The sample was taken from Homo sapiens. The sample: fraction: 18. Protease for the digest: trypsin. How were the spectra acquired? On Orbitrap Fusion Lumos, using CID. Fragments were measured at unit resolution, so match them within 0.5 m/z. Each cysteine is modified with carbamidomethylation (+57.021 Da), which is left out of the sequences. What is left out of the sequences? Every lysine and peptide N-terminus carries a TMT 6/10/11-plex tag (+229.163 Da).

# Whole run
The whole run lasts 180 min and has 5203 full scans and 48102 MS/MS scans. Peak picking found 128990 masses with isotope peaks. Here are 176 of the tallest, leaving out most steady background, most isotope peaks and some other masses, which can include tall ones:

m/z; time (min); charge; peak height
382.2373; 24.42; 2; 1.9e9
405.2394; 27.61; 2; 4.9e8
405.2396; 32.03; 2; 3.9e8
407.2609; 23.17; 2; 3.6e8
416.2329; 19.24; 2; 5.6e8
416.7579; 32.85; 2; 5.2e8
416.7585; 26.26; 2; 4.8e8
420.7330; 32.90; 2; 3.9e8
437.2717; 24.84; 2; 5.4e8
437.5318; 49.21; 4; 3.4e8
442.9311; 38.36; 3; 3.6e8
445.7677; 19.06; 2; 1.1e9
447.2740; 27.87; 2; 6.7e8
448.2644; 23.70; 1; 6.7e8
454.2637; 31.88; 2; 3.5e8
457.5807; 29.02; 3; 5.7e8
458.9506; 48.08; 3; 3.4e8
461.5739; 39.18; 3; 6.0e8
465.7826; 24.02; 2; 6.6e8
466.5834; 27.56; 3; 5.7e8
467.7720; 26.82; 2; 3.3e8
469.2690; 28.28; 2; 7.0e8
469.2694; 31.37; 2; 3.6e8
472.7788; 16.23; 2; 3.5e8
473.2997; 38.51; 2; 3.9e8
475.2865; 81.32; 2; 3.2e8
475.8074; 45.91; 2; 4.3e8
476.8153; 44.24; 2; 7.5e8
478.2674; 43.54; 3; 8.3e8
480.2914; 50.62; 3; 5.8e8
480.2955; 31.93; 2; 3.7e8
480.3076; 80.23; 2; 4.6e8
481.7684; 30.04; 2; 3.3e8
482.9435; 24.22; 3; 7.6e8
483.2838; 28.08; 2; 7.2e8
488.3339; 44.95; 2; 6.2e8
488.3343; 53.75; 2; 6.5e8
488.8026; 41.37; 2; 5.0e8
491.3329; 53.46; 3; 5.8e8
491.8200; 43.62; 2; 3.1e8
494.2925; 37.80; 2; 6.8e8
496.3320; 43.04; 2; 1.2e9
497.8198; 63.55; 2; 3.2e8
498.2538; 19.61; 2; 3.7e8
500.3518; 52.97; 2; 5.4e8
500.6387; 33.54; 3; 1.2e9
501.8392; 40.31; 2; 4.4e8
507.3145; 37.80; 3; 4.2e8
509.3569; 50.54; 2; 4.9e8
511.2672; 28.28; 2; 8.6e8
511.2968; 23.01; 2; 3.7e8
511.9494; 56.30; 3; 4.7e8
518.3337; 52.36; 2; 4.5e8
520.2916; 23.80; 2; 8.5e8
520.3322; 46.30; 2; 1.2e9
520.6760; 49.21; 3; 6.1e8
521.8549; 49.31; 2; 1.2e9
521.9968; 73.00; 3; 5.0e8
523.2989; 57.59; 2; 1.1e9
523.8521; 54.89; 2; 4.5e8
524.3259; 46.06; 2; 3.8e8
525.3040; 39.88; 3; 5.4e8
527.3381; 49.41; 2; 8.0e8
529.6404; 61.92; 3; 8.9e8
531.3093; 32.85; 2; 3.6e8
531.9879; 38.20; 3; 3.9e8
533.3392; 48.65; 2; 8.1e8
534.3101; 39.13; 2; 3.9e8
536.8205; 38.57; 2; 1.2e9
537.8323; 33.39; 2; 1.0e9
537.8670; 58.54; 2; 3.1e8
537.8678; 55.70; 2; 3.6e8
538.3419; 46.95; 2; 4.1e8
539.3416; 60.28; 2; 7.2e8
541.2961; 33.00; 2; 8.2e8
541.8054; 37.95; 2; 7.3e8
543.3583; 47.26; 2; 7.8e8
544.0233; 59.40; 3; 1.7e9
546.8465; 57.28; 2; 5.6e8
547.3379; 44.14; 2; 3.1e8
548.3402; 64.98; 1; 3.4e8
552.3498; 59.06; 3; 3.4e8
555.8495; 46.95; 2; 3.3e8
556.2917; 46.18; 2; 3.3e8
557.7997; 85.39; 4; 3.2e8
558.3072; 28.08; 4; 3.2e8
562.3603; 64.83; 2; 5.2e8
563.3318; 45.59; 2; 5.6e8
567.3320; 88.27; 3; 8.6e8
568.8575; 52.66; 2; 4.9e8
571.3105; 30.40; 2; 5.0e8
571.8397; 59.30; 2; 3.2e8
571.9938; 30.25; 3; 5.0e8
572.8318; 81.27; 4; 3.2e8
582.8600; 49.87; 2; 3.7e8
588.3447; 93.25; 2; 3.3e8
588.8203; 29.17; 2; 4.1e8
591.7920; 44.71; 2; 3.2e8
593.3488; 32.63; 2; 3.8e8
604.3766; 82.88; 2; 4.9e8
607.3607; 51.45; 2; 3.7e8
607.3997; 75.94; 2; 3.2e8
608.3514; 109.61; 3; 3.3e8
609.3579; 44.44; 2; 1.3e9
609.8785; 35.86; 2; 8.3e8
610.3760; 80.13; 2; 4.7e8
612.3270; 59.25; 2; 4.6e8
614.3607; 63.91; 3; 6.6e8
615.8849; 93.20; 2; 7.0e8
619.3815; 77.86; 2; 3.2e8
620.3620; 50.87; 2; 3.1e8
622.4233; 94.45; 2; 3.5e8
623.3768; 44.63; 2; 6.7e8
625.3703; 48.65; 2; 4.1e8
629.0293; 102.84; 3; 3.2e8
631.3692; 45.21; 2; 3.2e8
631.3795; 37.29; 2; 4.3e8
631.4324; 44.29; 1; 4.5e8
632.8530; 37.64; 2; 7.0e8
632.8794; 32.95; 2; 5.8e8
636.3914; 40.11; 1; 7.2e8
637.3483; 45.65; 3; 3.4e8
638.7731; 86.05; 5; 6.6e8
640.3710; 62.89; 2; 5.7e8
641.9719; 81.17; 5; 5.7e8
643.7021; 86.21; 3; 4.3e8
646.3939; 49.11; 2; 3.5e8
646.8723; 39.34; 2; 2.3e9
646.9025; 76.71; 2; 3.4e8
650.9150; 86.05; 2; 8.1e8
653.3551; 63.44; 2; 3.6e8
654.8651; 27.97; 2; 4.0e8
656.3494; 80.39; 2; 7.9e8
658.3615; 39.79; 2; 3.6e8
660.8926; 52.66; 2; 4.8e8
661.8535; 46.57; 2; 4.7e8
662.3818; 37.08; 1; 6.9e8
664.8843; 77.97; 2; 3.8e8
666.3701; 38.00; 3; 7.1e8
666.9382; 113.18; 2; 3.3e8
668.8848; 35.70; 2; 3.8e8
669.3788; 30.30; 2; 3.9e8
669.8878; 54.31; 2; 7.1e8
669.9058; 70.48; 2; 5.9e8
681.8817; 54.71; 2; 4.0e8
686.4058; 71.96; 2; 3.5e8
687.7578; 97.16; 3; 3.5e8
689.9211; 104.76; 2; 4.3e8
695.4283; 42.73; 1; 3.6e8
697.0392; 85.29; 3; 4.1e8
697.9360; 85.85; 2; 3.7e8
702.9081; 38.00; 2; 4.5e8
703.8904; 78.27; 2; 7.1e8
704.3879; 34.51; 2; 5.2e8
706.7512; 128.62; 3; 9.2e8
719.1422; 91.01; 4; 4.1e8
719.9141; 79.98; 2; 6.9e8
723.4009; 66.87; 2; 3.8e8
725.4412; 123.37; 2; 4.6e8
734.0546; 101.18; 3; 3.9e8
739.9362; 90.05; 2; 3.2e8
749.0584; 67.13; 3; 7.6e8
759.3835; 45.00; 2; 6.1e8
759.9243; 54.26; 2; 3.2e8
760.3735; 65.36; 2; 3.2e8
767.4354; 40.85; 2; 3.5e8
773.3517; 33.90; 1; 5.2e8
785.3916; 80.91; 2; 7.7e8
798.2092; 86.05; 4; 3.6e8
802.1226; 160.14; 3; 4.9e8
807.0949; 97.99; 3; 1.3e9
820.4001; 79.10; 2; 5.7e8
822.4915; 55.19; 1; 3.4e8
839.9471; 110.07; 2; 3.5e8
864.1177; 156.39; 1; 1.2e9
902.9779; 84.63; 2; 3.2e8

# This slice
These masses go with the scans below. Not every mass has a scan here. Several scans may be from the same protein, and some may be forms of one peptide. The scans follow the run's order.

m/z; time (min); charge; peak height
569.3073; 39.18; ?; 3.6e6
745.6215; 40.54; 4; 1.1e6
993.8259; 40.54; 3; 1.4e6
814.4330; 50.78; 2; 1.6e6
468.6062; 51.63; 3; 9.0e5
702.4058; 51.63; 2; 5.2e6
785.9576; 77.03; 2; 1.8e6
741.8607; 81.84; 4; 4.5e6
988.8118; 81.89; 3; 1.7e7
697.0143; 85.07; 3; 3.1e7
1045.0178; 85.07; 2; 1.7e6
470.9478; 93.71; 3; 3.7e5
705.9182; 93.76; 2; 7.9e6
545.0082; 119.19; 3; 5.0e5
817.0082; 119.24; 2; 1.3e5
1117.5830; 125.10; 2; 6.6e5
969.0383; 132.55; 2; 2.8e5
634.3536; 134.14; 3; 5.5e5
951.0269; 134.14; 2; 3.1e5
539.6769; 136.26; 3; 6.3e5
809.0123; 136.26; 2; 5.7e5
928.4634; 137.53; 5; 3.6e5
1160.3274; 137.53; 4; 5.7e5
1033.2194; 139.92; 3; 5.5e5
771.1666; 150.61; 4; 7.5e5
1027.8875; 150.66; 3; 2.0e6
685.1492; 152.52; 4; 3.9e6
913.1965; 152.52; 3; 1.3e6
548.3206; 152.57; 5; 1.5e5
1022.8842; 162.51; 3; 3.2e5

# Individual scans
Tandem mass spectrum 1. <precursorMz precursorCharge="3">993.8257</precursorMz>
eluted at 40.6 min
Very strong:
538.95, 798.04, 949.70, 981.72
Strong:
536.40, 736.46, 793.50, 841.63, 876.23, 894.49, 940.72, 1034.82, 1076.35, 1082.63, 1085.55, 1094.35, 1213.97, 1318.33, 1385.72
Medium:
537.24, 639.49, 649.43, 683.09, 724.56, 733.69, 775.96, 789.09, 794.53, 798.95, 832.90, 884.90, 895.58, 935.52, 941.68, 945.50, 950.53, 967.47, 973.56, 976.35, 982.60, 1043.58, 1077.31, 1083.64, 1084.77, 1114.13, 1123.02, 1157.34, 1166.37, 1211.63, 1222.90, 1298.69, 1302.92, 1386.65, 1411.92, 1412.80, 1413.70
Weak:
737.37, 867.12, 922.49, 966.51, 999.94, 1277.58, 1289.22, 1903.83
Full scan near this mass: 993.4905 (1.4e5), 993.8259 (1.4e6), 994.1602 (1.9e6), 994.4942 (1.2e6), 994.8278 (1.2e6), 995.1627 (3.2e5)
Peptide matches:
1. DKTGTDSNSTESSETSTGSLCK, 99%
From: Formin-binding protein 4 (FNBP4, Q8N3X1)
Assigned peaks: 536.40 y2 +CK, 649.43 y3 +L, 736.46 y4 +S, 793.50 y5 +G, 894.49 y6 +T, 981.72 y7 +S, 1082.63 y8 +T, 1211.63 y9 +E, 1298.69 y10 +S, 1385.72 y11 +S, 1903.83 y16, 1318.33 y21++, 538.95 b6++, 1277.58 b8 +SN, 639.49 b8++, 683.09 b9++ +S, 733.69 b10++ +T, 798.04 b11++ +E, 841.63 b12++ +S, 884.90 b13++ +S, 949.70 b14++ +E, 999.94 b15++ +T, 1043.58 b16++ +S, 1094.35 b17++ +T, 1123.02 b18++ +G, 1166.37 b19++ +S, 1222.90 b20++ +L, 1302.92 b21++ +C, 789.09 b11-H2O++, 940.72 b14-H2O++, 537.24 y2 isotope, 737.37 y4 isotope, 794.53 y5 isotope, 895.58 y6 isotope, 982.60 y7 isotope, 1083.64 y8 isotope, 1386.65 y11 isotope

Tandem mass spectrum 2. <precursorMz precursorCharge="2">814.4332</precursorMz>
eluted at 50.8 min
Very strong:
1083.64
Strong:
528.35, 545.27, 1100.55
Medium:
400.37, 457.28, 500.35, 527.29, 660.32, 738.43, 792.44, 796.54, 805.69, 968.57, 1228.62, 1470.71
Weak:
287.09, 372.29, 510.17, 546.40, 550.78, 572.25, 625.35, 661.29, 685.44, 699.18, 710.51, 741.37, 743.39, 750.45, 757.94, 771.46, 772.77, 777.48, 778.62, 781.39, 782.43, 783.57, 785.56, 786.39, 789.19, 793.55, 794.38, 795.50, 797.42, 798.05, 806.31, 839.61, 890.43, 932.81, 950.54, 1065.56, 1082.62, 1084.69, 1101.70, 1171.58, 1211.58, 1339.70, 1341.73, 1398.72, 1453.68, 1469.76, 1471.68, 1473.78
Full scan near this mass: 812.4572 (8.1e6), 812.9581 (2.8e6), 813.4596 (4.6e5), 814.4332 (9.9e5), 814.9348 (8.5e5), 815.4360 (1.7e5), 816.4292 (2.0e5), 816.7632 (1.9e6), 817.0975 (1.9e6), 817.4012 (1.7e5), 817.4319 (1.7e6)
Peptide matches:
1. GLGAPLTEDQQNR, 99%
From: TRIO and F-actin-binding protein (TRIOBP, Q9H2D6)
Assigned peaks: 545.27 y4, 660.32 y5 +D, 890.43 y7 +TE, 1100.55 y9 +PL, 550.78 y9++, 1171.58 y10 +A, 1228.62 y11 +G, 1341.73 y12 +L, 287.09 b1 +G, 400.37 b2 +L, 457.28 b3 +G, 528.35 b4 +A, 625.35 b5 +P, 738.43 b6 +L, 839.61 b7 +T, 968.57 b8 +E, 1083.64 b9 +D, 1339.70 b11 +QQ, 1453.68 b12 +N, 527.29 y4-H2O, 771.46 y6-H2O, 1082.62 y9-H2O, 950.54 b8-H2O, 1065.56 b9-H2O, 372.29 a2, 500.35 a4, 710.51 a6, 805.69 precursor-H2O++, 546.40 y4 isotope, 661.29 y5 isotope, 1084.69 b9 isotope, 1101.70 y9 isotope

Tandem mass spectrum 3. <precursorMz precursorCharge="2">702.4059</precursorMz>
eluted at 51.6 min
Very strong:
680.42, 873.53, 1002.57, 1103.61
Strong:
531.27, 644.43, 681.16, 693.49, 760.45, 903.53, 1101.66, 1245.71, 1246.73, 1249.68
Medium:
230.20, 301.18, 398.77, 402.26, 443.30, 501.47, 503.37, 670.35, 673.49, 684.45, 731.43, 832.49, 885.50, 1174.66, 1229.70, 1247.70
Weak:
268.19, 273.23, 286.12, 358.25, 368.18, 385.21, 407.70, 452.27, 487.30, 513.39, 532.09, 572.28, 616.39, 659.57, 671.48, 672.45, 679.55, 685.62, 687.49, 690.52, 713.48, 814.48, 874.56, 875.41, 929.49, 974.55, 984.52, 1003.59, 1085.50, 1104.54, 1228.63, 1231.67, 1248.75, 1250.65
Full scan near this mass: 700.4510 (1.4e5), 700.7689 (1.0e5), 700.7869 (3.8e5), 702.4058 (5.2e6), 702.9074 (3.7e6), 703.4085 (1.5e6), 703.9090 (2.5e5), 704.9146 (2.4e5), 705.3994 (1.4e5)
Peptide matches:
1. ATEISTAVVQR, 99%
From: Formin-binding protein 4 (FNBP4, Q8N3X1)
Assigned peaks: 501.47 y4, 572.28 y5 +A, 673.49 y6 +T, 760.45 y7 +S, 873.53 y8 +I, 1002.57 y9 +E, 1103.61 y10 +T, 301.18 b1 +A, 531.27 b3 +TE, 644.43 b4 +I, 731.43 b5 +S, 832.49 b6 +T, 903.53 b7 +A, 1101.66 b9 +VV, 1229.70 b10 +Q, 286.12 y2-NH3, 513.39 b3-H2O, 713.48 b5-H2O, 814.48 b6-H2O, 885.50 b7-H2O, 273.23 a1, 503.37 a3, 616.39 a4, 974.55 a8, 402.26 y3 or b2, 693.49 precursor-H2O++, 532.09 b3 isotope, 874.56 y8 isotope, 1003.59 y9 isotope, 1104.54 y10 isotope

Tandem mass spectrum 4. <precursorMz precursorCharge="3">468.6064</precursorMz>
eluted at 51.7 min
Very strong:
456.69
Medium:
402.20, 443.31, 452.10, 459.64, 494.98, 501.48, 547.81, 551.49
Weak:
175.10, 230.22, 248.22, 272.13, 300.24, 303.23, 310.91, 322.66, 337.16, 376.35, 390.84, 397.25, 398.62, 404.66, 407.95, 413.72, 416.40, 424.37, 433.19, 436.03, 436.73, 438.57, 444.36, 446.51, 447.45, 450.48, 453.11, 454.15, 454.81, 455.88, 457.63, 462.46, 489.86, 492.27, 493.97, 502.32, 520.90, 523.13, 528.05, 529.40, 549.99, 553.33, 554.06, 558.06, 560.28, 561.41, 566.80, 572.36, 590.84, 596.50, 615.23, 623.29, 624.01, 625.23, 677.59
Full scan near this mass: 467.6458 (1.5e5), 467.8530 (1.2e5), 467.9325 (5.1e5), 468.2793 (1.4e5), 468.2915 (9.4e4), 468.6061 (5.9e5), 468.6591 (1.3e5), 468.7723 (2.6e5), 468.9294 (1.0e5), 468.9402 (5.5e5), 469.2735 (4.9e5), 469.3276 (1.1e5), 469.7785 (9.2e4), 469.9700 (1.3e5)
Peptide matches:
1. ATEISTAVVQR, 90%
From: Formin-binding protein 4 (FNBP4, Q8N3X1)
Assigned peaks: 175.10 y1 +R, 303.23 y2 +Q, 572.36 y5 +AVV, 452.10 b7++, 551.49 b9++ +VV, 407.95 b6-H2O++, 443.31 b7-H2O++, 402.20 y3 or b2

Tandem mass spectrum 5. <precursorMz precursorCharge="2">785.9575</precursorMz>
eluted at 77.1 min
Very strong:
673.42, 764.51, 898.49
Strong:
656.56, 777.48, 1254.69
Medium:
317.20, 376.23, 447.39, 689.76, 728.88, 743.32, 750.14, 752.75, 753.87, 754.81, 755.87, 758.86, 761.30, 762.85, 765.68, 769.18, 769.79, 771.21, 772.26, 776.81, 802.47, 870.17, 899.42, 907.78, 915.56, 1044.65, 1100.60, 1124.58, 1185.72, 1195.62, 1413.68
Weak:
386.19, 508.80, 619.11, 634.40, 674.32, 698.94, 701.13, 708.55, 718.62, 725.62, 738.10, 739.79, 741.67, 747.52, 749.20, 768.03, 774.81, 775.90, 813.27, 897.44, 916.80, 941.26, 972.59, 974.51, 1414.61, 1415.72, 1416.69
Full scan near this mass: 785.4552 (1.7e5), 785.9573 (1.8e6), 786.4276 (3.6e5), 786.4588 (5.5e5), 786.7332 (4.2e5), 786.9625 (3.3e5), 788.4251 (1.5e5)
Peptide matches:
1. SPLELEPEAK, 99%
From: DNA damage-binding protein 2 (DDB2, Q92466)
Assigned peaks: 376.23 y1 +K, 447.39 y2 +A, 673.42 y4 +PE, 802.47 y5 +E, 915.56 y6 +L, 1044.65 y7 +E, 1254.69 y9 +PL, 317.20 b1 +S, 656.56 b4 +PLE, 898.49 b6 +LE, 1124.58 b8 +PE, 1195.62 b9 +A, 897.44 y6-H2O, 386.19 a2, 776.81 precursor-H2O++, 674.32 y4 isotope, 899.42 b6 isotope

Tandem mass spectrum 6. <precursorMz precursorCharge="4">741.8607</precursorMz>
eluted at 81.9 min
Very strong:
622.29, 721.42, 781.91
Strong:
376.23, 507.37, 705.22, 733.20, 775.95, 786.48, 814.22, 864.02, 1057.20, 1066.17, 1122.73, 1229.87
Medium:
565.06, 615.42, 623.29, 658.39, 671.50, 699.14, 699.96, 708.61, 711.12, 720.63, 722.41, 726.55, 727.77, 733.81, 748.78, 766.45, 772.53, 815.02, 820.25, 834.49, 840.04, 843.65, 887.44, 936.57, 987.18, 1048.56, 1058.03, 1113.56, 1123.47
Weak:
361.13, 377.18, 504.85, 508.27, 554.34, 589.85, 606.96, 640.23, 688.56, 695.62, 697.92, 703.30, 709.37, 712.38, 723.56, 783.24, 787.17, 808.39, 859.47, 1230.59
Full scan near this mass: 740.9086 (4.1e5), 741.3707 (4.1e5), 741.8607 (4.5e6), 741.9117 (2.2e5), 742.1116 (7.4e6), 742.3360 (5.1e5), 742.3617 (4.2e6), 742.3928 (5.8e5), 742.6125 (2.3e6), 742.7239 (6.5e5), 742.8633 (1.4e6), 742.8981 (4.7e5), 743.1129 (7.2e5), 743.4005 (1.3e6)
Peptide matches:
1. HTQENCETWGVNGETGTLVDMK, 99%
From: T-complex protein 1 subunit gamma (CCT3, P49368)
Assigned peaks: 376.23 y1 +K, 507.37 y2 +M, 622.29 y3 +D, 721.42 y4 +V, 834.49 y5 +L, 640.23 y10++, 565.06 b7++, 615.42 b8++ +T, 708.61 b9++ +W, 786.48 b11++ +GV, 843.65 b12++ +N, 936.57 b14++ +GE, 987.18 b15++ +T, 1066.17 b17++ +GT, 1122.73 b18++ +L, 1229.87 b20++ +VD, 703.30 y4-H2O, 688.56 y11-H2O++, 859.47 y14-H2O++, 1057.20 b17-H2O++, 1113.56 b18-H2O++, 377.18 y1 isotope, 508.27 y2 isotope, 623.29 y3 isotope, 722.41 y4 isotope

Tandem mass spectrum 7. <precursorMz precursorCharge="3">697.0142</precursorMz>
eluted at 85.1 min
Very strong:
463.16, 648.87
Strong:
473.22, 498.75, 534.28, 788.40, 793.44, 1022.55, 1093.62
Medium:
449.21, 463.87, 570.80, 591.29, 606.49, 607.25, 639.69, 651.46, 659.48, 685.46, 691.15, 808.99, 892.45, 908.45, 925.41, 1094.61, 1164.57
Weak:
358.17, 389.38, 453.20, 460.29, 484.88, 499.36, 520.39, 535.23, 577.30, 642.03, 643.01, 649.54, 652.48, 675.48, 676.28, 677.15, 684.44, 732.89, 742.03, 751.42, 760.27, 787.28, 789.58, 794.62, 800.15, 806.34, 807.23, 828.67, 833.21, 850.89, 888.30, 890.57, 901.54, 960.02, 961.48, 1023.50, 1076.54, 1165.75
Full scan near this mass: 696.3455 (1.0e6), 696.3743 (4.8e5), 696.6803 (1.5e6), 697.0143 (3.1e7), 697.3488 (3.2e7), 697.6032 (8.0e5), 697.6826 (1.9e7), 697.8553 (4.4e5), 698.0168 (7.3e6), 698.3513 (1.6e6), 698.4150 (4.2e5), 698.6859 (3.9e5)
Peptide matches:
1. QDWEHAANDVSFATIR, 99%
From: Signal transducer and activator of transcription 1-alpha/beta (STAT1, P42224)
Assigned peaks: 389.38 y3 +TIR, 460.29 y4 +A, 793.44 y7 +VSF, 908.45 y8 +D, 1022.55 y9 +N, 1093.62 y10 +A, 1164.57 y11 +A, 651.46 y12++ +H, 808.99 y14++ +WE, 358.17 b1 +Q, 473.22 b2 +D, 788.40 b4 +WE, 925.41 b5 +H, 463.16 b5++, 498.75 b6++ +A, 534.28 b7++ +A, 591.29 b8++ +N, 648.87 b9++ +D, 742.03 b11++ +VS, 850.89 b13++ +FA, 901.54 b14++ +T, 676.28 y6-H2O, 1076.54 y10-NH3, 732.89 b11-H2O++, 806.34 b12-H2O++, 892.45 b14-H2O++, 691.15 precursor-H2O+++, 789.58 b4 isotope, 794.62 y7 isotope, 1023.50 y9 isotope, 1094.61 y10 isotope, 1165.75 y11 isotope

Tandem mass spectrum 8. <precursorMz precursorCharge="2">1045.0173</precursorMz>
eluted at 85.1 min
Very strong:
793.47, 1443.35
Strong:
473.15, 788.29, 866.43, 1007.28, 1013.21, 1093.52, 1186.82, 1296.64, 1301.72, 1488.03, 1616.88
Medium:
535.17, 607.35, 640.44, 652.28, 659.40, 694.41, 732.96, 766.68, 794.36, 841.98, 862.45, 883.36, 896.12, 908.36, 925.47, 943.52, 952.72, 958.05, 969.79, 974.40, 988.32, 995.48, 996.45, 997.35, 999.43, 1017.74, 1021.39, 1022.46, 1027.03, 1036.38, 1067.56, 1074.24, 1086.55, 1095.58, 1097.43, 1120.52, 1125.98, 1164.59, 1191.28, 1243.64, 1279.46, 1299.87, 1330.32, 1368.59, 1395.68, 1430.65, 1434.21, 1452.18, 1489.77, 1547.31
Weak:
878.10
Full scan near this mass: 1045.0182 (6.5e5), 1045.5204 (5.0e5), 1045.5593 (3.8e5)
Same neutral mass as scan 7, in a different charge state and at about the same time. Shared peaks include scan 7's b2, b4, b5, y7, y9, y10 and y11.
Peptide matches:
1. QDWEHAANDVSFATIR, 99%
From: Signal transducer and activator of transcription 1-alpha/beta (STAT1, P42224)
Assigned peaks: 607.35 y5, 694.41 y6 +S, 793.47 y7 +V, 1022.46 y9 +ND, 1093.52 y10 +A, 1164.59 y11 +A, 1301.72 y12 +H, 1430.65 y13 +E, 1616.88 y14 +W, 866.43 y15++ +D, 473.15 b2 +QD, 659.40 b3 +W, 788.29 b4 +E, 925.47 b5 +H, 996.45 b6 +A, 1067.56 b7 +A, 1296.64 b9 +ND, 1395.68 b10 +V, 1279.46 b9-NH3, 908.36 b5-NH3 or y8, 794.36 y7 isotope

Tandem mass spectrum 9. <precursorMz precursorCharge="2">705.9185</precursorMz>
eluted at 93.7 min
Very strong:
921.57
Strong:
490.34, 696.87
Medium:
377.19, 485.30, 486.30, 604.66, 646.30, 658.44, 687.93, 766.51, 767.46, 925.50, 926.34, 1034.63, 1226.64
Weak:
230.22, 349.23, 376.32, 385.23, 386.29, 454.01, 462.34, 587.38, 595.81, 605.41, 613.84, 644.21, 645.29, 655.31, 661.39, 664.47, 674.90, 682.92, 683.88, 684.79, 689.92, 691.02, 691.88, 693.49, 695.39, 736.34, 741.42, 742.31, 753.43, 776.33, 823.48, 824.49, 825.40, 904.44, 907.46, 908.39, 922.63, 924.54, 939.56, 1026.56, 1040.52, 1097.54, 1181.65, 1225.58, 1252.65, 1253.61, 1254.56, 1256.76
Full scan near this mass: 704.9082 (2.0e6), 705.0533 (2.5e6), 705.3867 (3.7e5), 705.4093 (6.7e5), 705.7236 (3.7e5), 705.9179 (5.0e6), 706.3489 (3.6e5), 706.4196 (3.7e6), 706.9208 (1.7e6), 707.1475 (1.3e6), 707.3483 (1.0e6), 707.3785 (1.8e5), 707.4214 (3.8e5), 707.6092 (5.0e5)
Peptide matches:
1. FIPAPPSSPLR, 99%
From: CCR4-NOT transcription complex subunit 10 (CNOT10, Q9H9A5)
Assigned peaks: 385.23 y3 +PLR, 753.43 y7, 824.49 y8 +A, 921.57 y9 +P, 1034.63 y10 +I, 377.19 b1 +F, 490.34 b2 +I, 587.38 b3 +P, 658.44 b4 +A, 939.56 b7 +PPS, 1026.56 b8 +S, 736.34 y7-NH3, 904.44 y9-NH3, 349.23 a1, 462.34 a2, 696.87 precursor-H2O++, 825.40 y8 isotope, 922.63 y9 isotope

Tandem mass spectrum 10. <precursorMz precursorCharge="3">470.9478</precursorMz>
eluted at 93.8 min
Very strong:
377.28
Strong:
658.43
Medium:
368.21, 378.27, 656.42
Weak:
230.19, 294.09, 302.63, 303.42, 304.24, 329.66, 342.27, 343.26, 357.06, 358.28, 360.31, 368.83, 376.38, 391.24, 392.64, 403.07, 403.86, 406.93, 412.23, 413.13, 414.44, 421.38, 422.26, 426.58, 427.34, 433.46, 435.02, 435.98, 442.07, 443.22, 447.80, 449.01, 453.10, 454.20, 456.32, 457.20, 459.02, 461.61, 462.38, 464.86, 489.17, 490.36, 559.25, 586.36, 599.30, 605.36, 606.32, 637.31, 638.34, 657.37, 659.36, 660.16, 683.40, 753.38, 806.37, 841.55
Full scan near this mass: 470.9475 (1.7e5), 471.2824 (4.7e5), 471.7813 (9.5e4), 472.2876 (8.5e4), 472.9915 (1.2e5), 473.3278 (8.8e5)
Peptide matches:
1. FIPAPPSSPLR, 99%
From: CCR4-NOT transcription complex subunit 10 (CNOT10, Q9H9A5)
Assigned peaks: 656.42 y6, 753.38 y7 +P, 658.43 b4, 453.10 y9-NH3++, 368.21 y3-NH3 or y7-H2O++, 377.28 b1 or y7++, 657.37 y6 isotope, 659.36 b4 isotope

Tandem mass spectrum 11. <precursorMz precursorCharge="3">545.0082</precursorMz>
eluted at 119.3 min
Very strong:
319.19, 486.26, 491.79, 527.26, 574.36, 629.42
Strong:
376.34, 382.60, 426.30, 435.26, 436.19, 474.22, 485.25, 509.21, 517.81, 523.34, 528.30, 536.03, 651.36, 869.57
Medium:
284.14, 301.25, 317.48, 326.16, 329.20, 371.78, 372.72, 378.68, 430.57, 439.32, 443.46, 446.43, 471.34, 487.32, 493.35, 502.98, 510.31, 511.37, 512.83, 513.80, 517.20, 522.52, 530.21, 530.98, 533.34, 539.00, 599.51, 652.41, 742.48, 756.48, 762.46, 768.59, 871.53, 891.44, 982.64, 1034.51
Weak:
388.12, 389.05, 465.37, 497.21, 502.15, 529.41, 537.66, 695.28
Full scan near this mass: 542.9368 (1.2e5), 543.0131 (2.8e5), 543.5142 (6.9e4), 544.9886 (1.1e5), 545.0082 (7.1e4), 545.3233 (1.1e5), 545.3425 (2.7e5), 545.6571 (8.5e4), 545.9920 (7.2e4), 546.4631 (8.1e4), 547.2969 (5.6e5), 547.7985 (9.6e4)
Peptide matches:
1. LQIATLLQM(ox)K, 99%
From: Protein Spindly (SPDL1, Q96EA4)
Assigned peaks: 376.34 y1 +K, 523.34 y2 +M(ox), 651.36 y3 +Q, 439.32 y5++ +LL, 471.34 b2 +LQ, 756.48 b5 +IAT, 378.68 b5++, 869.57 b6 +L, 435.26 b6++, 982.64 b7 +L, 491.79 b7++, 629.42 b9++ +QM(ox), 426.30 b6-H2O++, 652.41 y3 isotope

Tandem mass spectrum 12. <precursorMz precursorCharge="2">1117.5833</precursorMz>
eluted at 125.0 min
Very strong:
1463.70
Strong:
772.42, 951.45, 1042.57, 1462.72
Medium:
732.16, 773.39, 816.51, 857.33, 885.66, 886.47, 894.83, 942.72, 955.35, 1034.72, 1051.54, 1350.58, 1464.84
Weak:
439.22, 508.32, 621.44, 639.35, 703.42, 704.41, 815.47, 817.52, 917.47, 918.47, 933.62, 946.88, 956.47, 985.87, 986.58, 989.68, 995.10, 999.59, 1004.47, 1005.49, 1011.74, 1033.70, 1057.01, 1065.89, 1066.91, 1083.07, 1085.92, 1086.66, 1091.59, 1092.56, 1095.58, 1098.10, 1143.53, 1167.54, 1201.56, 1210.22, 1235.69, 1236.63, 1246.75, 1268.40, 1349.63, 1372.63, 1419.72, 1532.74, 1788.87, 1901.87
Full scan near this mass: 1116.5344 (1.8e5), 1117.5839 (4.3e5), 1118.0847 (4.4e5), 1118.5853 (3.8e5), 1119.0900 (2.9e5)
Peptide matches:
1. SETGVITSSGSNIPDIISLD, 99%
From: E3 SUMO-protein ligase PIAS2 (PIAS2, O75928)
Assigned peaks: 772.42 y7, 885.66 y8 +I, 999.59 y9 +N, 1086.66 y10 +S, 1143.53 y11 +G, 1788.87 y18, 703.42 b5, 816.51 b6 +I, 917.47 b7 +T, 1004.47 b8 +S, 1091.59 b9 +S, 1235.69 b11 +GS, 1349.63 b12 +N, 1462.72 b13 +I, 986.58 b8-H2O, 704.41 b5 isotope, 817.52 b6 isotope, 886.47 y8 isotope, 1092.56 b9 isotope, 1236.63 b11 isotope

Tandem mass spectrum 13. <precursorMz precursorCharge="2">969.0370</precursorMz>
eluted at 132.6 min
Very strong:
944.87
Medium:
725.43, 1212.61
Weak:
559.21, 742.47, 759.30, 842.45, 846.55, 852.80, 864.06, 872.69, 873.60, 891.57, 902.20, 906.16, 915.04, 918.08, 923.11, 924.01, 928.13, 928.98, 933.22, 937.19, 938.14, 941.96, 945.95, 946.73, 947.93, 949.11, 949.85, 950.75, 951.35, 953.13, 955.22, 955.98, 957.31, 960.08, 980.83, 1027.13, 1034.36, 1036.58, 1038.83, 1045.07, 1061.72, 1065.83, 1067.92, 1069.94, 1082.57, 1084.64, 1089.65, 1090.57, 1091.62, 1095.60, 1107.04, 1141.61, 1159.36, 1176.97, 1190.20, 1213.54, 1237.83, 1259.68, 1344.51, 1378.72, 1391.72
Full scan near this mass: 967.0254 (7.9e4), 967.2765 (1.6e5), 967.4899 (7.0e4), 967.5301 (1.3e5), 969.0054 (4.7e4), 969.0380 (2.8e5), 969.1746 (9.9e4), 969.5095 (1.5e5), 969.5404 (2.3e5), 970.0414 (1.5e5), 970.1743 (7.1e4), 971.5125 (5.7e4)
Peptide matches:
1. LLGPN(deam)ASPDGLIPWTR, 35%
From: Signal transducer and activator of transcription 1-alpha/beta (STAT1, P42224), if the peptide is right
Assigned peaks: 559.21 y4, 842.45 y7 +GLI, 1141.61 y10 +SPD, 1212.61 y11 +A, 725.43 b5, 1095.60 b9, 1378.72 b12 +GLI, 1036.58 y9-H2O, 1213.54 y11 isotope

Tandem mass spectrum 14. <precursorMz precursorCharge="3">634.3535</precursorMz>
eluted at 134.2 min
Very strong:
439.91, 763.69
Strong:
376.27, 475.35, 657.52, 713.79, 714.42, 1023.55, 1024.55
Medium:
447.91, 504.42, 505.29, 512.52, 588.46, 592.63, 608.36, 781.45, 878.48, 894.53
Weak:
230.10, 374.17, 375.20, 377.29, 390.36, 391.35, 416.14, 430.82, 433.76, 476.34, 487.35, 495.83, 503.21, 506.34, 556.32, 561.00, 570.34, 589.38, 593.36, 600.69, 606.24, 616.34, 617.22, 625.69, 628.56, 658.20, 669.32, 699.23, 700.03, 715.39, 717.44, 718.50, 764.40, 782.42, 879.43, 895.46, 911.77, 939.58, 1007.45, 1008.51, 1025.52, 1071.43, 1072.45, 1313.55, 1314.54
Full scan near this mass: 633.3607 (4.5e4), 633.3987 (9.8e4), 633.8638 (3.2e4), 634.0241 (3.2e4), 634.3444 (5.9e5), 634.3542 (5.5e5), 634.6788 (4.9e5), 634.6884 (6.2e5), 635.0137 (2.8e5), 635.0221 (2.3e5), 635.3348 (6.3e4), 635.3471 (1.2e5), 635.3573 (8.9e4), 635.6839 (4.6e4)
Peptide matches:
1. LYQFIEPFEEK, 99%
From: CCR4-NOT transcription complex subunit 10 (CNOT10, Q9H9A5)
Assigned peaks: 376.27 y1 +K, 505.29 y2 +E, 878.48 y5 +PFE, 439.91 y5++, 1007.45 y6 +E, 504.42 y6++, 506.34 b2 +LY, 894.53 b5 +QFI, 447.91 b5++, 1023.55 b6 +E, 512.52 b6++, 763.69 b10++, 430.82 y5-H2O++, 561.00 y7++ or b7++, 764.40 b4-NH3 or y4-NH3, 781.45 y4 or b4, 377.29 y1 isotope, 879.43 y5 isotope, 895.46 b5 isotope, 1008.51 y6 isotope

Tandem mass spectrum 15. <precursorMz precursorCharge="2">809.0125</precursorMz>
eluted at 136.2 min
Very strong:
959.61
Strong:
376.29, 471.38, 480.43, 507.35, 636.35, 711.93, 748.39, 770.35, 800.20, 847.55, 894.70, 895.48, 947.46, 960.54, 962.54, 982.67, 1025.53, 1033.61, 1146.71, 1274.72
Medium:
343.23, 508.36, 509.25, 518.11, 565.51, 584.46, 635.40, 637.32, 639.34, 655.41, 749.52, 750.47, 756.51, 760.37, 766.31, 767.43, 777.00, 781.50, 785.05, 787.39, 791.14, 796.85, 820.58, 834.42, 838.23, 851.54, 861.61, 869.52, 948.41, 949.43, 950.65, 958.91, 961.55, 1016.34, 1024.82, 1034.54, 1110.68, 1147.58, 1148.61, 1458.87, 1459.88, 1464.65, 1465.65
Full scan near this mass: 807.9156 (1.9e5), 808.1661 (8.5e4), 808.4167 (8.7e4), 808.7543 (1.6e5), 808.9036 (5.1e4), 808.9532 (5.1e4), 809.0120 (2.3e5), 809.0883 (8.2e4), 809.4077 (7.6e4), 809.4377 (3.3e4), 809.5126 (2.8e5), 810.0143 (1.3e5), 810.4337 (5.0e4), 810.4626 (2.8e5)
Compared with scan 11, the neutral mass is about 15.99 Da lighter. Recurring here: that scan's b2, b5, b6, b7 and y1. Moved by the same mass: that scan's y2 to 507.35, y3 to 635.40.
Peptide matches:
1. LQIATLLQMK, 99%
From: Protein Spindly (SPDL1, Q96EA4)
Assigned peaks: 376.29 y1 +K, 507.35 y2 +M, 635.40 y3 +Q, 748.39 y4 +L, 861.61 y5 +L, 962.54 y6 +T, 1033.61 y7 +A, 1146.71 y8 +I, 1274.72 y9 +Q, 343.23 b1 +L, 471.38 b2 +Q, 584.46 b3 +I, 655.41 b4 +A, 756.51 b5 +T, 869.52 b6 +L, 982.67 b7 +L, 1110.68 b8 +Q, 851.54 b6-H2O, 800.20 precursor-H2O++, 508.36 y2 isotope, 1034.54 y7 isotope, 1147.58 y8 isotope

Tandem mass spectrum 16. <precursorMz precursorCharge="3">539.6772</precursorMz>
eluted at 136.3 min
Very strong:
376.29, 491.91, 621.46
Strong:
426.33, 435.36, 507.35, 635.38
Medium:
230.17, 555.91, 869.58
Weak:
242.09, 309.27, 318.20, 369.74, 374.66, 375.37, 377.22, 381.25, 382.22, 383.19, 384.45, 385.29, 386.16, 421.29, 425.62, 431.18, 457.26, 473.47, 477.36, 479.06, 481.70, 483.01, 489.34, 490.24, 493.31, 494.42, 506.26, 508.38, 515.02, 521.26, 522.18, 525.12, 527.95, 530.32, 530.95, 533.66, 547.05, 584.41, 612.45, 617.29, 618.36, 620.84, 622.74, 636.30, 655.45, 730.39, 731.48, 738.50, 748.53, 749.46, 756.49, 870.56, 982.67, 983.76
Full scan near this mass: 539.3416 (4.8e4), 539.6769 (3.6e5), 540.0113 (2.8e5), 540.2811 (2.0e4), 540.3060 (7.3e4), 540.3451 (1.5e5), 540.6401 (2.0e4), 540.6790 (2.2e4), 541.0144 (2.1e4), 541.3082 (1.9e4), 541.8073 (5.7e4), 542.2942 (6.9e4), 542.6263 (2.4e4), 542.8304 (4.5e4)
The same neutral mass as scan 15, at another charge and at about the same time. Recurring here: scan 15's b4, b5, b6, b7, y1, y2, y3 and y4.
Peptide matches:
1. LQIATLLQMK, 99%
From: Protein Spindly (SPDL1, Q96EA4)
Assigned peaks: 376.29 y1 +K, 507.35 y2 +M, 635.38 y3 +Q, 318.20 y3++, 748.53 y4 +L, 655.45 b4, 756.49 b5 +T, 869.58 b6 +L, 435.36 b6++, 982.67 b7 +L, 491.91 b7++, 555.91 b8++ +Q, 621.46 b9++ +M, 618.36 y3-NH3, 738.50 b5-H2O, 369.74 b5-H2O++, 426.33 b6-H2O++, 612.45 b9-H2O++, 377.22 y1 isotope, 636.30 y3 isotope, 749.46 y4 isotope, 870.56 b6 isotope, 983.76 b7 isotope

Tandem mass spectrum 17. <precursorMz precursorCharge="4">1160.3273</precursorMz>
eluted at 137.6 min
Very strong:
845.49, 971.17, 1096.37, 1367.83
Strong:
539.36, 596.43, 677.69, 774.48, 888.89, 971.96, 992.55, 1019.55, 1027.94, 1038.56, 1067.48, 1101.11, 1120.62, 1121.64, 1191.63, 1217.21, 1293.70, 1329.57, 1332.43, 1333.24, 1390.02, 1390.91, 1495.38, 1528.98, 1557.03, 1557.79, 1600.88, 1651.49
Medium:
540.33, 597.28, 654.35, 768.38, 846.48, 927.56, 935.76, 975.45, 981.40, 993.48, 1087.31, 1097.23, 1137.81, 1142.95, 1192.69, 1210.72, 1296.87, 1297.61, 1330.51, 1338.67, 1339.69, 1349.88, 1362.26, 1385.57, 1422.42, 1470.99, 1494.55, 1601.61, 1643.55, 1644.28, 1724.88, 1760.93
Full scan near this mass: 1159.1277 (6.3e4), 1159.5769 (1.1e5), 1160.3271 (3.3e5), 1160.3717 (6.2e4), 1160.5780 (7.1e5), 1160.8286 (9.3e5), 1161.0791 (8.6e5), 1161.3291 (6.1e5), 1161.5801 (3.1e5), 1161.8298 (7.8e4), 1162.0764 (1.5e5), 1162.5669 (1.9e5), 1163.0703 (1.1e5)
Peptide matches:
1. ELSTNAFQAFTSGNYDACLQHLACLQDINKDDYK, 99%
From: CCR4-NOT transcription complex subunit 10 (CNOT10, Q9H9A5)
Assigned peaks: 539.36 y2 +YK, 654.35 y3 +D, 935.76 y11++, 971.17 y12++ +A, 1296.87 y17++, 1332.43 y18++ +A, 981.40 y20+++ +YD, 1019.55 y21+++ +N, 1557.03 y22++ +G, 1038.56 y22+++, 1067.48 y23+++ +S, 1101.11 y24+++ +T, 774.48 b5, 845.49 b6 +A, 992.55 b7 +F, 1120.62 b8 +Q, 1191.63 b9 +A, 1338.67 b10 +F, 1349.88 b22++, 1385.57 b23++ +A, 1643.55 b27++, 975.45 b7-NH3 or y20-H2O+++, 1390.02 y19++ or y32+++, 540.33 y2 isotope, 846.48 b6 isotope, 993.48 b7 isotope, 1121.64 b8 isotope, 1192.69 b9 isotope

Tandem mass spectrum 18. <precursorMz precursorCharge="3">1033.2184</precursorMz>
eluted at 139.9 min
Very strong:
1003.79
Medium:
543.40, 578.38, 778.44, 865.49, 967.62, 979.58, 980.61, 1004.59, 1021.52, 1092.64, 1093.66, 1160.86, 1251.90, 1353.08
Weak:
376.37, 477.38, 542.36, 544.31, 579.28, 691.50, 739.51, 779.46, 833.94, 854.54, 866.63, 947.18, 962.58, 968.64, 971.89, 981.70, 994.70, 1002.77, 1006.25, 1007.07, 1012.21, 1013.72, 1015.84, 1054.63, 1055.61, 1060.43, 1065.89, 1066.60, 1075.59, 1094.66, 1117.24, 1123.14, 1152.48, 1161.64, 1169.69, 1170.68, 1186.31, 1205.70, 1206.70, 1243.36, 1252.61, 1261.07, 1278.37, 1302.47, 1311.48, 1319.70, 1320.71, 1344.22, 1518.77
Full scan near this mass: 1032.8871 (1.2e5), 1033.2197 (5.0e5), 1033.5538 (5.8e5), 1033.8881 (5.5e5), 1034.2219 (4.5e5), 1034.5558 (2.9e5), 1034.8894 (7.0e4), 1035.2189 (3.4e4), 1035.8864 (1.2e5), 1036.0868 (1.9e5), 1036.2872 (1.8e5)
Peptide matches:
1. ISIPVDISDSDM(ox)M(ox)LNIINSSITTK, 99%
From: T-complex protein 1 subunit gamma (CCT3, P49368)
Assigned peaks: 376.37 y1 +K, 477.38 y2 +T, 578.38 y3 +T, 691.50 y4 +I, 778.44 y5 +S, 865.49 y6 +S, 979.58 y7 +N, 1092.64 y8 +I, 1205.70 y9 +I, 1319.70 y10 +N, 1278.37 y21++, 543.40 b3 +ISI, 739.51 b5 +PV, 854.54 b6 +D, 967.62 b7 +I, 1054.63 b8 +S, 1169.69 b9 +D, 1518.77 b12 +SDM(ox), 947.18 b15++ +M(ox)LN, 1003.79 b16++ +I, 1060.43 b17++ +I, 1117.24 b18++ +N, 1160.86 b19++ +S, 962.58 y7-NH3, 1075.59 y8-NH3, 1251.90 b21-H2O++, 544.31 b3 isotope, 579.28 y3 isotope, 779.46 y5 isotope, 866.63 y6 isotope, 968.64 b7 isotope, 980.61 y7 isotope, 1055.61 b8 isotope, 1093.66 y8 isotope, 1170.68 b9 isotope, 1206.70 y9 isotope, 1320.71 y10 isotope

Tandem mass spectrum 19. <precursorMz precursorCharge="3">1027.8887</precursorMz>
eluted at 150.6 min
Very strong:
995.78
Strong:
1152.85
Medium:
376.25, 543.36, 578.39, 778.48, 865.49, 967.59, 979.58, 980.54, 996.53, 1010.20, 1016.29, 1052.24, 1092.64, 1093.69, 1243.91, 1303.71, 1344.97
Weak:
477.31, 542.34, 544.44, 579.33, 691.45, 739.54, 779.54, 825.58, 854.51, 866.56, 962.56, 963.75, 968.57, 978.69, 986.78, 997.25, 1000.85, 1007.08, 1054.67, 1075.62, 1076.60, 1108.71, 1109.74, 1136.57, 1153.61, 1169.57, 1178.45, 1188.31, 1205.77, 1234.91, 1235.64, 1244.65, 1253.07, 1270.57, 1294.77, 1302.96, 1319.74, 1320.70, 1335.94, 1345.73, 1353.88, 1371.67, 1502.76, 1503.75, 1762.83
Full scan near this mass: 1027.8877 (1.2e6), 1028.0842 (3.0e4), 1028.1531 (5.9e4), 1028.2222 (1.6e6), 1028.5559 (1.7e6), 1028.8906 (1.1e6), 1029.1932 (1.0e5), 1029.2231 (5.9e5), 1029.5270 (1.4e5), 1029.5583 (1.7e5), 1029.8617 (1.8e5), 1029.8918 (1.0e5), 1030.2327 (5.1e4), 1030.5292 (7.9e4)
Compared with scan 18, the neutral mass is about 15.99 Da lighter. Recurring here: that scan's y3, y4, y5, y6, y7, y8, y9 and y10. Moved by the same mass, divided by the ion's charge: scan 18's b12 to 1502.76, b16++ to 995.78, b17++ to 1052.24, b19++ to 1152.85.
Peptide matches:
1. ISIPVDISDSDMM(ox)LNIINSSITTK, 75%
2. ISIPVDISDSDM(ox)MLNIINSSITTK, 25%
From: T-complex protein 1 subunit gamma (CCT3, P49368)
Assigned peaks, taking the likeliest candidate: 376.25 y1 +K, 477.31 y2 +T, 578.39 y3 +T, 691.45 y4 +I, 778.48 y5 +S, 865.49 y6 +S, 979.58 y7 +N, 1092.64 y8 +I, 1205.77 y9 +I, 1319.74 y10 +N, 543.36 b3 +ISI, 739.54 b5 +PV, 854.51 b6 +D, 967.59 b7 +I, 1054.67 b8 +S, 1169.57 b9 +D, 1371.67 b11 +SD, 1502.76 b12 +M, 825.58 b13++ +M(ox), 1762.83 b14 +L, 995.78 b16++ +NI, 1052.24 b17++ +I, 1152.85 b19++ +NS, 962.56 y7-NH3, 1075.62 y8-NH3, 1243.91 b21-H2O++, 1344.97 b23-H2O++, 544.44 b3 isotope, 579.33 y3 isotope, 779.54 y5 isotope, 866.56 y6 isotope, 968.57 b7 isotope, 980.54 y7 isotope, 1076.60 y8-NH3 isotope, 1093.69 y8 isotope, 1320.70 y10 isotope

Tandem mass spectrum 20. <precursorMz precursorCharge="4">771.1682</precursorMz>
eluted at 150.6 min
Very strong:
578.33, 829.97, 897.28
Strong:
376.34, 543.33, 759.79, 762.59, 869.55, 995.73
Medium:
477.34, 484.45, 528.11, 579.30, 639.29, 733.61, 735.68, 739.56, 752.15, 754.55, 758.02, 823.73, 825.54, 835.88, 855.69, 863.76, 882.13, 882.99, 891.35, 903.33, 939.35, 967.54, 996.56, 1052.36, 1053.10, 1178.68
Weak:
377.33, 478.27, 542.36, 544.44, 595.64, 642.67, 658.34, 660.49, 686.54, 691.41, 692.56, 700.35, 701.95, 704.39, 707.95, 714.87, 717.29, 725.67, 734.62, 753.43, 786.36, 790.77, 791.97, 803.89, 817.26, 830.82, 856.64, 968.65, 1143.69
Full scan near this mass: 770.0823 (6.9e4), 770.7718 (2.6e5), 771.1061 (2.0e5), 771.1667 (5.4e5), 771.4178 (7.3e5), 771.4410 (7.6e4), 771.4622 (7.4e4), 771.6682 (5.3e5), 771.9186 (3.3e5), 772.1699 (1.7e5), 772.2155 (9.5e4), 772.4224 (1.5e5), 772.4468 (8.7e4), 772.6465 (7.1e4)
Compared with scan 18, the neutral mass is about 15.99 Da lighter. The peaks in common include scan 18's b3, b5, b7, y1, y2, y3 and y4. Moved by the same mass, divided by the ion's charge: scan 18's b16++ to 995.73, b17++ to 1052.36.
Peptide matches:
1. ISIPVDISDSDM(ox)MLNIINSSITTK, 60%
2. ISIPVDISDSDMM(ox)LNIINSSITTK, 25%
From: T-complex protein 1 subunit gamma (CCT3, P49368)
Assigned peaks, taking the likeliest candidate: 376.34 y1 +K, 477.34 y2 +T, 578.33 y3 +T, 691.41 y4 +I, 660.49 y10++, 543.33 b3 +ISI, 739.56 b5 +PV, 967.54 b7 +DI, 759.79 b12++, 825.54 b13++ +M, 882.13 b14++ +L, 995.73 b16++ +NI, 1052.36 b17++ +I, 1143.69 b19-H2O++, 377.33 y1 isotope, 478.27 y2 isotope, 544.44 b3 isotope, 579.30 y3 isotope, 968.65 b7 isotope

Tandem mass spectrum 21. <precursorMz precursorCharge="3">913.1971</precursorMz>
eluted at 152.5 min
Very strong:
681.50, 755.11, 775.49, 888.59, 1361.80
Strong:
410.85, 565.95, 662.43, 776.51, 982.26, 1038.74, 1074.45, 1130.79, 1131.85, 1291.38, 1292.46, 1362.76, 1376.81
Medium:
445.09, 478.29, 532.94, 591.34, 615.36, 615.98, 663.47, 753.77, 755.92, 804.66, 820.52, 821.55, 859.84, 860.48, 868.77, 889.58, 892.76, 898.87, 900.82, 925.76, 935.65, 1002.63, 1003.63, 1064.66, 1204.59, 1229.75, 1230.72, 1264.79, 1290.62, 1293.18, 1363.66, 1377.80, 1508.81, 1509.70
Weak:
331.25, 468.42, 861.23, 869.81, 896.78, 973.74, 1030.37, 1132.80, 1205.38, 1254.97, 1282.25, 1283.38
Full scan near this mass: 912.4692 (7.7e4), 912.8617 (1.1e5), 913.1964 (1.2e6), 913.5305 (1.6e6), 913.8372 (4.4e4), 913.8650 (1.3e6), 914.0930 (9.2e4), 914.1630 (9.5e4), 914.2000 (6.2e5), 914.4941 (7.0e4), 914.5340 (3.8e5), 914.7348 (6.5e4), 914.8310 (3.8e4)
Peptide matches:
1. TFLALINQVFPAEEDSKK, 99%
From: Unconventional myosin-VI (MYO6, Q9UM54)
Assigned peaks: 820.52 y3 +SKK, 410.85 y3++, 935.65 y4 +D, 468.42 y4++, 1064.66 y5 +E, 532.94 y5++, 1264.79 y7 +AE, 1361.80 y8 +P, 681.50 y8++, 1508.81 y9 +F, 755.11 y9++, 804.66 y10++ +V, 868.77 y11++ +Q, 925.76 y12++ +N, 982.26 y13++ +I, 1038.74 y14++ +L, 1074.45 y15++ +A, 1130.79 y16++ +L, 1204.59 y17++ +F, 331.25 b1 +T, 478.29 b2 +F, 591.34 b3 +L, 662.43 b4 +A, 775.49 b5 +L, 888.59 b6 +I, 1002.63 b7 +N, 565.95 b8++ +Q, 1229.75 b9 +V, 615.36 b9++, 1376.81 b10 +F, 663.47 b4 isotope, 776.51 b5 isotope, 821.55 y3 isotope, 889.58 b6 isotope, 1003.63 b7 isotope, 1230.72 b9 isotope, 1362.76 y8 isotope, 1377.80 b10 isotope, 1509.70 y9 isotope

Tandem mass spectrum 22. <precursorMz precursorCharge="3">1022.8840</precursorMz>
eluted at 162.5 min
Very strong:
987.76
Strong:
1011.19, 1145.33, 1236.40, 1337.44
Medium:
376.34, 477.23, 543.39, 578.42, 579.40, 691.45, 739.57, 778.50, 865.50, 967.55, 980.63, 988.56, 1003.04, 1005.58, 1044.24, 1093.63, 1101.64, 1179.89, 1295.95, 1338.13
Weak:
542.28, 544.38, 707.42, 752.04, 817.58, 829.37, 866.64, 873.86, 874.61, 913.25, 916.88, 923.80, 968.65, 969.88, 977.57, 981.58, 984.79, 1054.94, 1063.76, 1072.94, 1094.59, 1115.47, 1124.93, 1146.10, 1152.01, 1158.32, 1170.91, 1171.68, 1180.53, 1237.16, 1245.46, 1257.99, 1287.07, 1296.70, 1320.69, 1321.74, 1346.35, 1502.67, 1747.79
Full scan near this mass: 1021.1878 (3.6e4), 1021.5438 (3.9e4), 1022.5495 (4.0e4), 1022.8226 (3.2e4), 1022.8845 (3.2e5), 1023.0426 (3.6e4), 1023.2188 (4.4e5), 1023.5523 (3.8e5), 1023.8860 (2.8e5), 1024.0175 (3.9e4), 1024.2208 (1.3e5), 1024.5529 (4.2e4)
Against scan 18, the neutral mass is about 31.00 Da lighter. Recurring here: scan 18's b5, b7, y1, y2, y3, y4, y5 and y6. Shifted by that mass, divided by the ion's charge: that scan's b18++ to 1101.64, b19++ to 1145.33.
Peptide matches:
1. ISIPVDISDSDMMLNIIN(deam)SSITTK, 98%
From: T-complex protein 1 subunit gamma (CCT3, P49368)
Assigned peaks: 376.34 y1 +K, 477.23 y2 +T, 578.42 y3 +T, 691.45 y4 +I, 778.50 y5 +S, 865.50 y6 +S, 980.63 y7 +N(deam), 1093.63 y8 +I, 1320.69 y10 +NI, 543.39 b3 +ISI, 739.57 b5 +PV, 967.55 b7 +DI, 1502.67 b12, 752.04 b12++, 817.58 b13++ +M, 873.86 b14++ +L, 987.76 b16++ +NI, 1044.24 b17++ +I, 1101.64 b18++ +N(deam), 1145.33 b19++ +S, 1295.95 b22++ +SIT, 1346.35 b23++ +T, 1179.89 b20-H2O++, 1236.40 b21-H2O++, 1337.44 b23-H2O++, 544.38 b3 isotope, 579.40 y3 isotope, 866.64 y6 isotope, 968.65 b7 isotope, 981.58 y7 isotope, 1094.59 y8 isotope

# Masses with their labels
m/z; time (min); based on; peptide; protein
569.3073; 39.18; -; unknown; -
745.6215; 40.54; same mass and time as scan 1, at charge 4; DKTGTDSNSTESSETSTGSLCK; FNBP4
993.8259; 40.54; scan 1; DKTGTDSNSTESSETSTGSLCK; FNBP4
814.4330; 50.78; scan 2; GLGAPLTEDQQNR; TRIOBP
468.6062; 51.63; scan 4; ATEISTAVVQR; FNBP4
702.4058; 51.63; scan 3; ATEISTAVVQR; FNBP4
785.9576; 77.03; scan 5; SPLELEPEAK; DDB2
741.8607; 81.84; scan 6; HTQENCETWGVNGETGTLVDMK; CCT3
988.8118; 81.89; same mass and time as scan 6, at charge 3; HTQENCETWGVNGETGTLVDMK; CCT3
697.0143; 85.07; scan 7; QDWEHAANDVSFATIR; STAT1
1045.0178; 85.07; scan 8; QDWEHAANDVSFATIR; STAT1
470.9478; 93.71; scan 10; FIPAPPSSPLR; CNOT10
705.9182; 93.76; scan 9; FIPAPPSSPLR; CNOT10
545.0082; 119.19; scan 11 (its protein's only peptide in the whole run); LQIATLLQM(ox)K; SPDL1 (rests on one peptide)
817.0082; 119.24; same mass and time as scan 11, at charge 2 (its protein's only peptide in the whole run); LQIATLLQM(ox)K; SPDL1 (rests on one peptide)
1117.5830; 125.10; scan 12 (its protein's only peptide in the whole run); SETGVITSSGSNIPDIISLD; PIAS2 (rests on one peptide)
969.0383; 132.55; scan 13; LLGPN(deam)ASPDGLIPWTR (only a guess); STAT1, if the peptide is right
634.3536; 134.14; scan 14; LYQFIEPFEEK; CNOT10
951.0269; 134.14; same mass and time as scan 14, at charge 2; LYQFIEPFEEK; CNOT10
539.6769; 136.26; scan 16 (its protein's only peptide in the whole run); LQIATLLQMK; SPDL1 (rests on one peptide)
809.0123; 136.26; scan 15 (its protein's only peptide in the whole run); LQIATLLQMK; SPDL1 (rests on one peptide)
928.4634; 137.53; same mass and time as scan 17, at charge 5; ELSTNAFQAFTSGNYDACLQHLACLQDINKDDYK; CNOT10
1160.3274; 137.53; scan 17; ELSTNAFQAFTSGNYDACLQHLACLQDINKDDYK; CNOT10
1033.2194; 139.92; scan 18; ISIPVDISDSDM(ox)M(ox)LNIINSSITTK; CCT3
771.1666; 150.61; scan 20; ISIPVDISDSDM(ox)MLNIINSSITTK (site uncertain); CCT3
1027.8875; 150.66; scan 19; ISIPVDISDSDMM(ox)LNIINSSITTK (site uncertain); CCT3
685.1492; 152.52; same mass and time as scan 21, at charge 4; TFLALINQVFPAEEDSKK; MYO6
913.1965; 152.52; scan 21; TFLALINQVFPAEEDSKK; MYO6
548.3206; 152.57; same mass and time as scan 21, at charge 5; TFLALINQVFPAEEDSKK; MYO6
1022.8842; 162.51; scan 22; ISIPVDISDSDMMLNIIN(deam)SSITTK; CCT3

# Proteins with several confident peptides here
- Scans 1, 3 and 4: 2 peptides of Formin-binding protein 4 (FNBP4, Q8N3X1). These scans cover residues 653-674 and 793-803 of its 1017 residues.
- Scans 6, 18, 19, 20 and 22: 2 peptides of T-complex protein 1 subunit gamma (CCT3, P49368). These scans cover residues 140-163 and 470-491 of its 545 residues.
- Scans 9, 10, 14 and 17: 3 peptides of CCR4-NOT transcription complex subunit 10 (CNOT10, Q9H9A5). These scans cover residues 29-62, 136-146 and 514-524 of its 744 residues.